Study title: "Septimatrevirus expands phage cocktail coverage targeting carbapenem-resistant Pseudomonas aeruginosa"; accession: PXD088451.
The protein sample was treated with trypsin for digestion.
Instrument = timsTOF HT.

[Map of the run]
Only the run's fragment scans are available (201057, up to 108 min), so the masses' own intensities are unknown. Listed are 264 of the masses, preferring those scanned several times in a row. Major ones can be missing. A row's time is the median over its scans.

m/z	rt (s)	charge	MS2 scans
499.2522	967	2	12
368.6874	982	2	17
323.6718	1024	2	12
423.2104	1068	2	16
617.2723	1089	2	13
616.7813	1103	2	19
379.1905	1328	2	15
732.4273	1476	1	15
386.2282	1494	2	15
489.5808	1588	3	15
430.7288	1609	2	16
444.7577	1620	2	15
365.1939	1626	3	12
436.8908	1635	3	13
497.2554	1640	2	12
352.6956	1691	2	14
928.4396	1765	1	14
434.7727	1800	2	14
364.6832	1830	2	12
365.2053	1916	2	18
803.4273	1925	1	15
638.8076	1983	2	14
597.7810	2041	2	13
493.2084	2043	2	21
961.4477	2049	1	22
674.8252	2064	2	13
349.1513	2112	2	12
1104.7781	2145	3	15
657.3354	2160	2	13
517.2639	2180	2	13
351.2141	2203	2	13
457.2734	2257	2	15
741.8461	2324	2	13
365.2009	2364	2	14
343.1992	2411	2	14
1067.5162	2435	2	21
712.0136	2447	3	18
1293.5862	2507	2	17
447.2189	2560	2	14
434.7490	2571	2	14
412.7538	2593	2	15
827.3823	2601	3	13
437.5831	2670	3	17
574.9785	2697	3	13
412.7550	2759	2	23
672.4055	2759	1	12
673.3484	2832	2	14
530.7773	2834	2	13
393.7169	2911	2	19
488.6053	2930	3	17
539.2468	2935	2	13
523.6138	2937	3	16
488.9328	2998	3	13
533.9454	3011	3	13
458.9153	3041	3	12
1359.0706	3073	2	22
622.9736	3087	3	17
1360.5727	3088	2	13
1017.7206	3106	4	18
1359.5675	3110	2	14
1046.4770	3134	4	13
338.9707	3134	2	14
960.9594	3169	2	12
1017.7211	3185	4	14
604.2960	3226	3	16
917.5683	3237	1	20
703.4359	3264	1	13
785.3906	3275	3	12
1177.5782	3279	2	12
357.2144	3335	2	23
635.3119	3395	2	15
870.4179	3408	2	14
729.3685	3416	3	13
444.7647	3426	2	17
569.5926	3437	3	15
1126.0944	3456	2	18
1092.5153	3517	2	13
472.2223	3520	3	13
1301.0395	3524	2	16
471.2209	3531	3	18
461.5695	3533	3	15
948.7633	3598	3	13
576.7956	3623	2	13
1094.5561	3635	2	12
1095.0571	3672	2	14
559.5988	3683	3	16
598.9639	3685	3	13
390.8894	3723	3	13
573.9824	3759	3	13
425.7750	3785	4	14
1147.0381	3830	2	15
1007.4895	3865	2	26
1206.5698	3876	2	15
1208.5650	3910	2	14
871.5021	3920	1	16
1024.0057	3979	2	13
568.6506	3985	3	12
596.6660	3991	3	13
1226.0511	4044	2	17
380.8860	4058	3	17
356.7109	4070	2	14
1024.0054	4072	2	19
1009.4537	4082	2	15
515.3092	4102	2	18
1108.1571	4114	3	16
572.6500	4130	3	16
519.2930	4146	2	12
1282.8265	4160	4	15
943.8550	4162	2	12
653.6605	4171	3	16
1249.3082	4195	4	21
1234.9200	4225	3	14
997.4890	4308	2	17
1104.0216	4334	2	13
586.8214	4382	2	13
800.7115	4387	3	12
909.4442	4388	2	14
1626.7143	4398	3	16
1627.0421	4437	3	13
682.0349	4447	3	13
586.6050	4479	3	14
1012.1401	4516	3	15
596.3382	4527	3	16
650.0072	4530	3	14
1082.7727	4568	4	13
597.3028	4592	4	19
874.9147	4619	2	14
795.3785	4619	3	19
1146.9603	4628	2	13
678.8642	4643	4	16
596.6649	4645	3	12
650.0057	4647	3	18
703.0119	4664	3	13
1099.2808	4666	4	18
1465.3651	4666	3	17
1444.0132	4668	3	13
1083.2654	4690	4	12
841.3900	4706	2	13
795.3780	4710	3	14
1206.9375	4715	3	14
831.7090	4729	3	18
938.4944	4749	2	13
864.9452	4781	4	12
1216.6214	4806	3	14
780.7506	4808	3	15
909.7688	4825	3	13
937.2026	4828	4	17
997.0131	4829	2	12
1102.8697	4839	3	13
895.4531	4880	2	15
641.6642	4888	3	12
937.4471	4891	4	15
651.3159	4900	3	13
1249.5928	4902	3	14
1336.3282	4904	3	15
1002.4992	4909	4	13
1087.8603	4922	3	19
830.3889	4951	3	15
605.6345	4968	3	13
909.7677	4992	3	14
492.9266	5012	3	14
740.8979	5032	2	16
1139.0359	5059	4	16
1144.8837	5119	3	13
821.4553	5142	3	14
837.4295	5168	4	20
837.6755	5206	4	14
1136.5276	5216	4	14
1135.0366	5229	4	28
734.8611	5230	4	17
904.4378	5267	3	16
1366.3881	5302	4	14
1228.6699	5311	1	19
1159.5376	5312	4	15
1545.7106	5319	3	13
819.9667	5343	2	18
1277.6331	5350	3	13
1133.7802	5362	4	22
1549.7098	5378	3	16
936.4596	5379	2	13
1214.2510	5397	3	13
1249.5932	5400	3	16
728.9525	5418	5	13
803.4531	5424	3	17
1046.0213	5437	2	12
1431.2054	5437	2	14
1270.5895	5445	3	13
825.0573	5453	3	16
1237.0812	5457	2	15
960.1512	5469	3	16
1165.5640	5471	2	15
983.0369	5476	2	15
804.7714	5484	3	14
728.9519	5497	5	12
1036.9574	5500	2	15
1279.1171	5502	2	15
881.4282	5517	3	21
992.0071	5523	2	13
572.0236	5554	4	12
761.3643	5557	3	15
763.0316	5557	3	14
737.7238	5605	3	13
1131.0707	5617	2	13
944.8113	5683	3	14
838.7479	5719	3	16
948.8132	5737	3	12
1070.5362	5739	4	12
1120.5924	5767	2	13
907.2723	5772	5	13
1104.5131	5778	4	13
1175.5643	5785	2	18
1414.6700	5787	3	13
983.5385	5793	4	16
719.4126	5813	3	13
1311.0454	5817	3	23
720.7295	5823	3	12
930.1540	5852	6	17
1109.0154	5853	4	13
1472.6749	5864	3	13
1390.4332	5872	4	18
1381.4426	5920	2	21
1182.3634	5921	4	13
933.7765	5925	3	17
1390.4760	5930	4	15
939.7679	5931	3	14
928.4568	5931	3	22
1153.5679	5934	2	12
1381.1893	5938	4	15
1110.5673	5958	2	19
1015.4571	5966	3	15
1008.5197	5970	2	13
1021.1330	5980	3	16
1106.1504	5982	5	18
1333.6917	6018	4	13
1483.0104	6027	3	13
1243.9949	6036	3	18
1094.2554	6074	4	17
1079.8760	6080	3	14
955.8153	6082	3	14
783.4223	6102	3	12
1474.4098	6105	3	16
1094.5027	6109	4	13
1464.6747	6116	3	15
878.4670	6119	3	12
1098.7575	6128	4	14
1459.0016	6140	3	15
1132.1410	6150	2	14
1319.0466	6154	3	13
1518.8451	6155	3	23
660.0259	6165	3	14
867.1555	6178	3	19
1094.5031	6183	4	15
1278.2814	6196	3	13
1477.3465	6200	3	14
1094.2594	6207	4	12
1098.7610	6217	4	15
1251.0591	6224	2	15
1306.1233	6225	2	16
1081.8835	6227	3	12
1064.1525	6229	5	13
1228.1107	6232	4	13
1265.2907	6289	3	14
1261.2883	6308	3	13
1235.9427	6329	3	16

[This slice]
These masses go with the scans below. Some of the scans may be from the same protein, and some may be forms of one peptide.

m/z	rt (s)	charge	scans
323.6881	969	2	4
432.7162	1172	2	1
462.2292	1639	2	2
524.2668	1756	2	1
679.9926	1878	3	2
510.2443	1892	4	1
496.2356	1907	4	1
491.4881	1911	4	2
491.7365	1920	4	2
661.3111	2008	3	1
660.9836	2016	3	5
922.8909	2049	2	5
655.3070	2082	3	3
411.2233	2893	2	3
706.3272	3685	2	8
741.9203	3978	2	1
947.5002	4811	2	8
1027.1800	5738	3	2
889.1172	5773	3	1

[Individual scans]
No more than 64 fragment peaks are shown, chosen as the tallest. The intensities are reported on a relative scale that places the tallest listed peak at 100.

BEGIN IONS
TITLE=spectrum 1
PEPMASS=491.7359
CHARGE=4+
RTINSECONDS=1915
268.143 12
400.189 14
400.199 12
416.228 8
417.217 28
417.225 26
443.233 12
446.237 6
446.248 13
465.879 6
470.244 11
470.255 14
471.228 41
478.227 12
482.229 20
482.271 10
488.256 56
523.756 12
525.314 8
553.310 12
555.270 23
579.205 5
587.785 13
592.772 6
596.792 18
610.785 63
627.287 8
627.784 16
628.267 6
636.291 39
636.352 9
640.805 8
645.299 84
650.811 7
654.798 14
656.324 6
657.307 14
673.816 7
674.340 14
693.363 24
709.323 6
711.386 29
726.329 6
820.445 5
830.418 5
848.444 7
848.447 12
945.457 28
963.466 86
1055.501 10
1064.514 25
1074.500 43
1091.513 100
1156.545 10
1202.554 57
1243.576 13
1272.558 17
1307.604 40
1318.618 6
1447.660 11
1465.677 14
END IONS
Peptide matches: no reliable match

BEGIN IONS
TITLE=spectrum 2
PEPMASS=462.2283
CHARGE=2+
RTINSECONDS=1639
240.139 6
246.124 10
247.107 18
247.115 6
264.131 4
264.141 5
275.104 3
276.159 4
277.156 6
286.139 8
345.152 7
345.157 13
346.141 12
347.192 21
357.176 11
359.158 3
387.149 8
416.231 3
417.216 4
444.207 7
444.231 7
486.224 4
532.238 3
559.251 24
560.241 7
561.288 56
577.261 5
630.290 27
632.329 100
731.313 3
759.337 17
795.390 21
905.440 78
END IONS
Peptide matches: {"QYAVDAEK": 0.99}
Peak identities:
264.13 → a2
275.10 → b2-NH3
276.16 → y2
286.14 → int. AVD
345.16 → b3-H2O
346.14 → b3-NH3
347.19 → y3
357.18 → int. AVDA
444.21 → y4-H2O
444.23 → b4-H2O
559.25 → b5-H2O
560.24 → b5-NH3
561.29 → y5
577.26 → b5
630.29 → b6-H2O
632.33 → y6
759.34 → b7-H2O
795.39 → y7

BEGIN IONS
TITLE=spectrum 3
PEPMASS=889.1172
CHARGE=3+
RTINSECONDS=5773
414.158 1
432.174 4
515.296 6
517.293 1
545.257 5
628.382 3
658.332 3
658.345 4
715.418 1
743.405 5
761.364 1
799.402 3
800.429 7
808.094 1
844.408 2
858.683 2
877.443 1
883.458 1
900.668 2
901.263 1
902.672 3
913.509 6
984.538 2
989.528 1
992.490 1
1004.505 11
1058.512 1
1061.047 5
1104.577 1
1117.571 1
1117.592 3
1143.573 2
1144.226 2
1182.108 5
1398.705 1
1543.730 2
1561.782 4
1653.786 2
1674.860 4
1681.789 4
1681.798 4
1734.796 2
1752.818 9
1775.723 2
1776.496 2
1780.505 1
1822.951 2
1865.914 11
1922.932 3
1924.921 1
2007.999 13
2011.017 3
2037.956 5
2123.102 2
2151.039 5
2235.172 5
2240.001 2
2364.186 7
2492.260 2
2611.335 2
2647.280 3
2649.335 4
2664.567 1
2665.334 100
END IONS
Peptide matches: {"SSGAELLDAFIYHNYAIGDLPGSVR": 0.99}
Peak identities:
414.16 → b5-H2O
432.17 → b5
515.30 → y5
545.26 → b6
628.38 → y6
658.35 → b7
743.41 → y7
800.43 → y8
844.41 → b9
913.51 → y9
984.54 → y10
1004.51 → y18 2+
1061.05 → y19 2+
1117.59 → y20 2+
1182.11 → y21 2+
1398.71 → y13
1561.78 → y14
1653.79 → a15
1674.86 → y15
1681.79 → b15
1734.80 → b16-H2O
1752.82 → b16
1865.91 → b17
1922.93 → b18
2008.00 → y18
2037.96 → b19
2151.04 → b20
2665.33 → precursor

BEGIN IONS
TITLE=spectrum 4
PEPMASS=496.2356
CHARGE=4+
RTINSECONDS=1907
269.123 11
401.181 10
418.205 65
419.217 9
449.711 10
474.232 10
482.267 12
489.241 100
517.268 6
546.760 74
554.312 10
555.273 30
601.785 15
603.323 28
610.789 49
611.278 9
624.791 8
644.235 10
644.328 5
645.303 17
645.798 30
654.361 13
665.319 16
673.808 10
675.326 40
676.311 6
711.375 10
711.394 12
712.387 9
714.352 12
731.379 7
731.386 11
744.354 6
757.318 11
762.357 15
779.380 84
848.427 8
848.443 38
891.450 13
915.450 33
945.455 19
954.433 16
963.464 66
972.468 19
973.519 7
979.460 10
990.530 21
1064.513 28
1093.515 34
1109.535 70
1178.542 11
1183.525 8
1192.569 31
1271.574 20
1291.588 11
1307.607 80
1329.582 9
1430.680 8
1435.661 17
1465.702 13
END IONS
Peptide matches: {"ERPVATGHDEQSWAQN(deam)R": 0.85, "ERPVATGHDEQSWAQ(deam)NR": 0.10}
The doubt is over which residue is modified.
Peak identities for the leading candidate:
269.12 → b2-NH3
401.18 → y3-NH3
418.21 → y3
482.27 → b4
489.24 → y4
546.76 → b10 2+
601.79 → b11-H2O 2+
610.79 → b11 2+
645.30 → b12-H2O 2+
645.80 → b12-NH3 2+
654.36 → b6
675.33 → y5
711.38 → b7
744.35 → y6-H2O
762.36 → y6
848.44 → b8
945.46 → b9-H2O
963.46 → b9
1307.61 → b12

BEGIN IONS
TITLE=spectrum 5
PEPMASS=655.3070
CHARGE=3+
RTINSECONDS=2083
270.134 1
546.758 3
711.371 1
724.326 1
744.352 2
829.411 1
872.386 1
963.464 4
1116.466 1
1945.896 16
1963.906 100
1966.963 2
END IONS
Peptide matches: {"ERPVATGHDEQSWAQN(-nh3)R": 0.25, "ERPVATGHDEQSWAQ(-nh3)NR": 0.10, "other": 0.65}
The doubt is over which residue is modified.
Peak identities for the leading candidate:
546.76 → b10 2+
711.37 → b7
744.35 → y6
872.39 → y7
963.46 → b9
1116.47 → y9
1963.91 → precursor

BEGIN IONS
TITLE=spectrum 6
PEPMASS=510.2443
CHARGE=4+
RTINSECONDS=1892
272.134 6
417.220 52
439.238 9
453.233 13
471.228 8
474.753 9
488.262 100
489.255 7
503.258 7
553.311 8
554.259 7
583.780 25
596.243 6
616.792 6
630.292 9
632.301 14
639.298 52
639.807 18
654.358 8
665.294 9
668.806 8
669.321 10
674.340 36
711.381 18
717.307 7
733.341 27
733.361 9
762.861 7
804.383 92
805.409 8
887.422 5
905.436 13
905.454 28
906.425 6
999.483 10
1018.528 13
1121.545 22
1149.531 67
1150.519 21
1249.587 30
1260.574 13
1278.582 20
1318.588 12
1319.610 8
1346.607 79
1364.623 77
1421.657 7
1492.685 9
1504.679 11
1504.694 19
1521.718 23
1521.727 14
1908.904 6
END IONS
Peptide matches: {"ERPVATGH(cam)DEQSWAQNR": 0.85, "other": 0.15}
Peak identities:
272.13 → y2-NH3
417.22 → y3
453.23 → b8 2+
471.23 → y4-NH3
488.26 → y4
553.31 → b5
630.29 → b11-H2O 2+
639.30 → b11 2+
654.36 → b6
674.34 → y5
711.38 → b7
905.45 → b8
1149.53 → b10
1260.57 → b11-NH3
1346.61 → b12-H2O
1364.62 → b12
1908.90 → y16

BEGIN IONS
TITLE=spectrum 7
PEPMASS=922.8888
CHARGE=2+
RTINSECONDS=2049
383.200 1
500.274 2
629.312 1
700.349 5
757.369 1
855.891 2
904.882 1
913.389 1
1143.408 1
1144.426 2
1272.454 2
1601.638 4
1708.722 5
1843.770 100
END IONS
Peptide matches: no confident match

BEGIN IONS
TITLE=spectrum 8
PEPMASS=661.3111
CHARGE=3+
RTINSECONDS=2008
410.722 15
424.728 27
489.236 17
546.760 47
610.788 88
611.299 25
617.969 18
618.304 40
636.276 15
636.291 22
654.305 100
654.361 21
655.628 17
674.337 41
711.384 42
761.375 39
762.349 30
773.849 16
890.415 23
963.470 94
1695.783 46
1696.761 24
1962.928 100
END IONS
Same neutral mass as scan 4, in a different charge state, but 2 min later. Recurring here: that scan's b6, b7, b9, b10 2+, b11 2+, y4 and y6.
Peptide matches: {"ERPVATGHDEQSWAQN(deam)R": 0.75, "ERPVATGHDEQSWAQ(deam)NR": 0.20}
The doubt is over which residue is modified.
Peak identities for the leading candidate:
424.73 → b8 2+
489.24 → y4
546.76 → b10 2+
610.79 → b11 2+
636.28 → y10 2+
654.31 → b12 2+
654.36 → b6
655.63 → precursor-NH3 3+
711.38 → b7
762.35 → y6
773.85 → b14-H2O 2+
890.42 → y7
963.47 → b9
1696.76 → y15

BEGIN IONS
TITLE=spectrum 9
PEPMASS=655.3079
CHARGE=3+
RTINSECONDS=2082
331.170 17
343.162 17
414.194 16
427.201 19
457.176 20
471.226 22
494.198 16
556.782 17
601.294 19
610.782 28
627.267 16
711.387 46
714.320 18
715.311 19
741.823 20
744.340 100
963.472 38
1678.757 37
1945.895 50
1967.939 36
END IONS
Peptide matches: {"ERPVATGHDEQSWAQN(-nh3)R": 0.30, "ERPVATGHDEQSWAQ(-nh3)NR": 0.10, "other": 0.60}
The doubt is over which residue is modified.
Peak identities for the leading candidate:
471.23 → y4
610.78 → b11 2+
627.27 → y10 2+
711.39 → b7
741.82 → y13 2+
744.34 → y6
963.47 → b9
1678.76 → y15

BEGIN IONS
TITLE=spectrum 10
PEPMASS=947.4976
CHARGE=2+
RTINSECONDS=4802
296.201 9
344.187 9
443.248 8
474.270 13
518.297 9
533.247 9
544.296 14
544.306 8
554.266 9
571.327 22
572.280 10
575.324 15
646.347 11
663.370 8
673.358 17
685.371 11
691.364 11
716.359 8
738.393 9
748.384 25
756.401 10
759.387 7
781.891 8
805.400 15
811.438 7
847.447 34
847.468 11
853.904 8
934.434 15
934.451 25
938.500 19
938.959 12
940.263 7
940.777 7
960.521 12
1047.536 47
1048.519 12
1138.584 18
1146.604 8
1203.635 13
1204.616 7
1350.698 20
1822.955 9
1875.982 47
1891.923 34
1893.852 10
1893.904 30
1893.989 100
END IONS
Peptide matches: {"VTLETFGVIEETTAVER": 0.99}
Peak identities:
296.20 → b3-H2O
443.25 → b4
474.27 → y4
544.30 → b5
575.32 → y5
663.37 → a6
673.36 → b6-H2O
691.36 → b6
748.38 → b7
781.89 → y14-H2O 2+
805.40 → y7
847.45 → b8
934.45 → y8
938.50 → precursor-H2O 2+
1047.54 → y9
1146.60 → y10
1203.64 → y11
1350.70 → y12
1893.99 → precursor

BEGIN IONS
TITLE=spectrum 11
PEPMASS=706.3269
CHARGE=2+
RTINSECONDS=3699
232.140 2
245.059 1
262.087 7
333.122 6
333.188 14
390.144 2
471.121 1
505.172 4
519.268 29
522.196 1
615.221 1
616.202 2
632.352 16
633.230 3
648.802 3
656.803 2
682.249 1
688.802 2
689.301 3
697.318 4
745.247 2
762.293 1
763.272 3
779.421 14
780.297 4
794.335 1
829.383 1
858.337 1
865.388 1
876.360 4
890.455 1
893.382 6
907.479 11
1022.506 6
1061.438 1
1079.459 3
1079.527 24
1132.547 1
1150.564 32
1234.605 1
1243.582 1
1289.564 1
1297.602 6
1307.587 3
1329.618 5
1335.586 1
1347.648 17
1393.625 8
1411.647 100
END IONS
Peptide matches: no peptide assigned

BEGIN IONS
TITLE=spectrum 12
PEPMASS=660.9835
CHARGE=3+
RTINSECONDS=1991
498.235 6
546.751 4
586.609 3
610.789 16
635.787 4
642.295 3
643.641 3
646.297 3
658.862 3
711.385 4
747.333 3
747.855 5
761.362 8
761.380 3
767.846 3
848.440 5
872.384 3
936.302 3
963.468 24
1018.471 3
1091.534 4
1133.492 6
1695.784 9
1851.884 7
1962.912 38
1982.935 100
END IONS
Relative to scan 6, this peptide measures about 57.02 Da lighter. Shared peaks include that scan's b7. Moved by the same mass, divided by the ion's charge: that scan's b8 to 848.44, b11 2+ to 610.79, y16 to 1851.88.
Peptide matches: {"ERPVATGHDEQSWAQNR": 0.99}
Peak identities:
546.75 → b10 2+
610.79 → b11 2+
635.79 → y10 2+
711.39 → b7
747.33 → b13 2+
761.36 → y6
848.44 → b8
872.38 → y7-NH3
963.47 → b9
1018.47 → y8
1133.49 → y9
1695.78 → y15
1851.88 → y16

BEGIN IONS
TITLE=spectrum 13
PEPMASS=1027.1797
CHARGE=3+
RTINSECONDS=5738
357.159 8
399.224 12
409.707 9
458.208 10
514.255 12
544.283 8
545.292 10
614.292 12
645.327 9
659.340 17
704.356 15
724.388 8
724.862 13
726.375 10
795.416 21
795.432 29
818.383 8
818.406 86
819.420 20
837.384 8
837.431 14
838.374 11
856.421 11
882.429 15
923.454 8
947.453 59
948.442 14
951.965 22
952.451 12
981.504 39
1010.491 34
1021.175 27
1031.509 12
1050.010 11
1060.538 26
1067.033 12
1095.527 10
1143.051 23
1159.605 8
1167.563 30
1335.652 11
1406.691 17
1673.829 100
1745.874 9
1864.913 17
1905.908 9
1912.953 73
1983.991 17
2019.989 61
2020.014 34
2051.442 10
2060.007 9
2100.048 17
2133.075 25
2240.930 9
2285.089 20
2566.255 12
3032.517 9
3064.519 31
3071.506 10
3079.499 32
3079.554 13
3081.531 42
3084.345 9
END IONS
Peptide matches: {"TSPIDPLAWDAPAAPQMTGVLEPNDTLMK": 0.99}
Peak identities:
357.16 → int. PQM
399.22 → b4
409.71 → y7 2+
458.21 → int. PQMT
514.26 → b5
659.34 → y12 2+
724.39 → b7
724.86 → y13 2+
795.43 → b8
818.41 → y7
947.45 → y8
981.50 → b9
1021.18 → precursor-H2O 3+
1050.01 → y20 2+
1060.54 → y9
1143.05 → y21 2+
1159.61 → y10
1167.56 → b11
1335.65 → b13
1406.69 → b14
1673.83 → y15
1912.95 → y18
1983.99 → y19
2019.99 → b20
2133.08 → b21
2285.09 → y21
2566.26 → y24
3079.50 → precursor

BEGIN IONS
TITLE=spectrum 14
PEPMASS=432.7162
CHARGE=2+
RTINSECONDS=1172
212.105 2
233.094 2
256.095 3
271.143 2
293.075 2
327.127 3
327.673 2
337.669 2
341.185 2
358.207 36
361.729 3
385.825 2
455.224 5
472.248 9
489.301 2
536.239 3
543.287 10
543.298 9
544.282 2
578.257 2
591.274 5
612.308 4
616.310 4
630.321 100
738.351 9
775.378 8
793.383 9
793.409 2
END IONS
Peptide matches: {"AYSANPNK": 0.99}
Peak identities:
341.19 → y3-NH3
358.21 → y3
455.22 → y4-NH3
472.25 → y4
543.29 → y5
612.31 → y6-H2O
630.32 → y6
775.38 → y7-H2O
793.38 → y7

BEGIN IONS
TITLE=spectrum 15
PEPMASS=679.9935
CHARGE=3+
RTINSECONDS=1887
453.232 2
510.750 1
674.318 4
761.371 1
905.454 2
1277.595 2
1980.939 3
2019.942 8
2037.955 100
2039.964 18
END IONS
Peptide matches: {"ERPVATGH(cam)DEQSWAQNR": 0.25, "(cam)-ERPVATGHDEQSWAQNR": 0.10, "other": 0.65}
The doubt is over which residue is modified.
Peak identities for the leading candidate:
453.23 → b8 2+
510.75 → b9 2+
674.32 → precursor-NH3 3+
761.37 → y6
905.45 → b8
1277.60 → b11
2037.96 → precursor

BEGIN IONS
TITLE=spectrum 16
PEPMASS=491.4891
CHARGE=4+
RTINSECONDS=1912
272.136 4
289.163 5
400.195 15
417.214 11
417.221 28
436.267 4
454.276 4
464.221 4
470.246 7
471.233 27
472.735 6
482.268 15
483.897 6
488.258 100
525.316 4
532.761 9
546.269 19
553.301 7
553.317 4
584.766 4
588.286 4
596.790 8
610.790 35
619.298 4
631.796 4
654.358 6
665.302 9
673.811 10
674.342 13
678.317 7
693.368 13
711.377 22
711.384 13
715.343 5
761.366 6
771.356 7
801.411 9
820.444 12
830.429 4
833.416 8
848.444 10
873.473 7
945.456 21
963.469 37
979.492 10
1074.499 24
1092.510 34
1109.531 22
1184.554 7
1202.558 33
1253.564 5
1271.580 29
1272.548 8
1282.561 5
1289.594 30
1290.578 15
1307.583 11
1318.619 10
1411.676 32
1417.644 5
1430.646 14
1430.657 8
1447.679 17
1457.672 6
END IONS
Peptide matches: {"ERPVATGHDEQS(-h2o)WAQNR": 0.50, "ERPVATGHD(-h2o)EQSWAQNR": 0.20, "ERPVATGHDE(-h2o)QSWAQNR": 0.15}
The doubt is over which residue is modified.
Peak identities for the leading candidate:
272.14 → y2-NH3
289.16 → y2
400.20 → y3-NH3
417.22 → y3
454.28 → a4
470.25 → y4-H2O
471.23 → y4-NH3
482.27 → b4
488.26 → y4
525.32 → a5
553.32 → b5
610.79 → b11 2+
654.36 → b6
674.34 → y5
693.37 → b7-H2O
711.38 → b7
820.44 → a8
830.43 → b8-H2O
848.44 → b8
945.46 → b9-H2O
963.47 → b9
1074.50 → b10-H2O
1092.51 → b10
1202.56 → b11-H2O
1271.58 → b12-H2O
1272.55 → b12-NH3
1289.59 → b12
1457.67 → b13-H2O

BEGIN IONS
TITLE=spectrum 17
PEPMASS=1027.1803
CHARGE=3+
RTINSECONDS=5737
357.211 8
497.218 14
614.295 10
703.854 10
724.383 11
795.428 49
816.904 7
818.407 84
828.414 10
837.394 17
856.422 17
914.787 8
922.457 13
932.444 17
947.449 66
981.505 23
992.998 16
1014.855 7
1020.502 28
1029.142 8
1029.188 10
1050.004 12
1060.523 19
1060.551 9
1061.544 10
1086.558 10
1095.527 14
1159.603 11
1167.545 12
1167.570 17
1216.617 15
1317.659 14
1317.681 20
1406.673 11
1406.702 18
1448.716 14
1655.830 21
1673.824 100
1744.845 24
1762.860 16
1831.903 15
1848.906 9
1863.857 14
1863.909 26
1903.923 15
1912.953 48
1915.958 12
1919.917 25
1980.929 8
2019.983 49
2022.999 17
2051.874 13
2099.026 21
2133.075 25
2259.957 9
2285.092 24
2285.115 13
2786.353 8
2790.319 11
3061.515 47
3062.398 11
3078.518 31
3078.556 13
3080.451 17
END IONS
Same precursor as scan 13 and at about the same time. The peaks in common include that scan's y7, y8, y9, y10, y15, y18, y20 2+ and y21.
Peptide matches: {"TSPIDPLAWDAPAAPQMTGVLEPNDTLMK": 0.90}
Peak identities:
614.30 → int. PQMTGV
724.38 → b7
795.43 → b8
818.41 → y7
828.41 → y15-H2O 2+
947.45 → y8
981.51 → b9
1050.00 → y20 2+
1060.52 → y9
1159.60 → y10
1167.57 → b11
1216.62 → y11
1317.66 → b13-H2O
1317.68 → y12
1406.70 → b14
1448.72 → y13
1655.83 → y15-H2O
1673.82 → y15
1744.85 → y16
1762.86 → b17
1863.91 → b18
1903.92 → b19-NH3
1912.95 → y18
2019.98 → b20
2099.03 → y20
2133.08 → b21
2285.09 → y21

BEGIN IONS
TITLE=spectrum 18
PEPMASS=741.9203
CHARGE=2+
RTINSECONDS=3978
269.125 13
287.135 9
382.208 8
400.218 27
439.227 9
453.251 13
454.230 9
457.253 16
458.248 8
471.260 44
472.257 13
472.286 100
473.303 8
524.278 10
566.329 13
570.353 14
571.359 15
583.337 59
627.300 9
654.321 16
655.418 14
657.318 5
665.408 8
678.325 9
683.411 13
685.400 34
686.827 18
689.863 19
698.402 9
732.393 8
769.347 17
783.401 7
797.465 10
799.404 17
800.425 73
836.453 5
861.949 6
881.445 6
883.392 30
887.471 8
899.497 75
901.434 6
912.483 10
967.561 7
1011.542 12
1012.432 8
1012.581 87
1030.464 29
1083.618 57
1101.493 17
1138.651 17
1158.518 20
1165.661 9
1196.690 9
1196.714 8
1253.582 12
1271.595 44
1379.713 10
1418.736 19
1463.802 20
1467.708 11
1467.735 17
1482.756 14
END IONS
Peptide matches: {"ASQLALVDNVPTVR": 0.99}
Peak identities:
269.13 → b3-H2O
287.14 → b3
382.21 → b4-H2O
400.22 → b4
453.25 → b5-H2O
454.23 → b5-NH3
471.26 → b5
472.29 → y4
566.33 → b6-H2O
571.36 → y5
655.42 → a7
665.41 → b7-H2O
683.41 → b7
685.40 → y6
783.40 → y7-NH3
800.43 → y7
899.50 → y8
912.48 → b9
1011.54 → b10
1012.58 → y9
1083.62 → y10
1196.69 → y11

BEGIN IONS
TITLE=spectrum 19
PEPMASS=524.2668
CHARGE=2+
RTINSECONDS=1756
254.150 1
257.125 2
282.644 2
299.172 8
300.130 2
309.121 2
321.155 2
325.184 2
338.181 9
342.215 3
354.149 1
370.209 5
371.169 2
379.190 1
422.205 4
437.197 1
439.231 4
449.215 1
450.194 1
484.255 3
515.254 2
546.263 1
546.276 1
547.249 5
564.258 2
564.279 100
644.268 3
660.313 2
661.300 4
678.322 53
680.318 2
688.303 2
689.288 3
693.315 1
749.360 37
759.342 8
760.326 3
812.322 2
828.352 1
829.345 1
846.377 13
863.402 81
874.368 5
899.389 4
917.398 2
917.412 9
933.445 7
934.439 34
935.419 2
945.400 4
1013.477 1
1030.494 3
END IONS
Peptide matches: {"LANANPEYR": 0.99}
Peak identities:
257.13 → int. ANA
282.64 → y4 2+
299.17 → b3
300.13 → int. NAN
321.16 → y2-NH3
338.18 → y2
342.22 → a4
370.21 → b4
371.17 → int. ANAN
449.22 → y3-H2O
484.26 → b5
546.26 → y4-H2O
547.25 → y4-NH3
564.28 → y4
660.31 → y5-H2O
661.30 → y5-NH3
678.32 → y5
693.32 → b7-NH3
749.36 → y6
846.38 → y7-NH3
863.40 → y7
917.41 → y8-NH3
934.44 → y8

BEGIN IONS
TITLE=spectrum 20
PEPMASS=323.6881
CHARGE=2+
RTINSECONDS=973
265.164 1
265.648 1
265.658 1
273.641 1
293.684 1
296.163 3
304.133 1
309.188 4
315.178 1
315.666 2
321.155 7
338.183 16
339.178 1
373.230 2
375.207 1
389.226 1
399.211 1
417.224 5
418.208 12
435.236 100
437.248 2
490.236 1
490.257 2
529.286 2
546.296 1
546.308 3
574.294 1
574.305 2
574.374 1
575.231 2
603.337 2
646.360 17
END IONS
Peptide matches: none found

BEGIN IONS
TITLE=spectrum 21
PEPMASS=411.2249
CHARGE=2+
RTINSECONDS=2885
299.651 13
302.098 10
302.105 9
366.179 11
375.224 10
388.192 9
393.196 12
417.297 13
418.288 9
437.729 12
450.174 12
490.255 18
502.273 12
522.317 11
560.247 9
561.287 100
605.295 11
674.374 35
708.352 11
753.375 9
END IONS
Peptide matches: {"FLADDIK": 0.90}
Peak identities:
302.10 → int. ADD
375.22 → y3
490.26 → y4
561.29 → y5
674.37 → y6

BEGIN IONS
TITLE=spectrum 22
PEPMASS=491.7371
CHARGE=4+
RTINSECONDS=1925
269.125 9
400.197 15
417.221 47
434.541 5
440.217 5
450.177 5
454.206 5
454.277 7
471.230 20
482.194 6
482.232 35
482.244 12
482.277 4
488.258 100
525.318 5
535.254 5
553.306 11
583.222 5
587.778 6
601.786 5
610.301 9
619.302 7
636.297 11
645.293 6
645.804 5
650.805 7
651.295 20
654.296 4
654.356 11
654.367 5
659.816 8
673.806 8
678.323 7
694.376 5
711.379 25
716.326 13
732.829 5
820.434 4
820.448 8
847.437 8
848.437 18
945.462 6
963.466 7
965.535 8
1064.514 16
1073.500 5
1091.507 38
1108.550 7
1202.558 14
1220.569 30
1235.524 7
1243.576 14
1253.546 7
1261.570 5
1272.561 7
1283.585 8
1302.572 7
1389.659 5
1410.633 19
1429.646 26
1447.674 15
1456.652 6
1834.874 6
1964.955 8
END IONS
Peptide matches: unassigned

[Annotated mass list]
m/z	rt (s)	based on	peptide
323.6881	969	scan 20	unknown
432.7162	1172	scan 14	AYSANPNK
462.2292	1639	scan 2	QYAVDAEK
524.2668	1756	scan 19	LANANPEYR
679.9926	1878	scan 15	ERPVATGH(cam)DEQSWAQNR (only a guess)
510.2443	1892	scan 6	ERPVATGH(cam)DEQSWAQNR
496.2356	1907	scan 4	ERPVATGHDEQSWAQN(deam)R (site uncertain)
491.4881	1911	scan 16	ERPVATGHDEQS(-h2o)WAQNR (site uncertain)
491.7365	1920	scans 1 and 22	unknown
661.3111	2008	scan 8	ERPVATGHDEQSWAQN(deam)R (site uncertain)
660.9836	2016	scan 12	ERPVATGHDEQSWAQNR
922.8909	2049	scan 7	unknown
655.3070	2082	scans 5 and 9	ERPVATGHDEQSWAQN(-nh3)R (only a guess)
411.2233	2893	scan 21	FLADDIK
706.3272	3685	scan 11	unknown
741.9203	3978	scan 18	ASQLALVDNVPTVR
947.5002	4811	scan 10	VTLETFGVIEETTAVER
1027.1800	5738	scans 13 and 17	TSPIDPLAWDAPAAPQMTGVLEPNDTLMK
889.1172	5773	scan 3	SSGAELLDAFIYHNYAIGDLPGSVR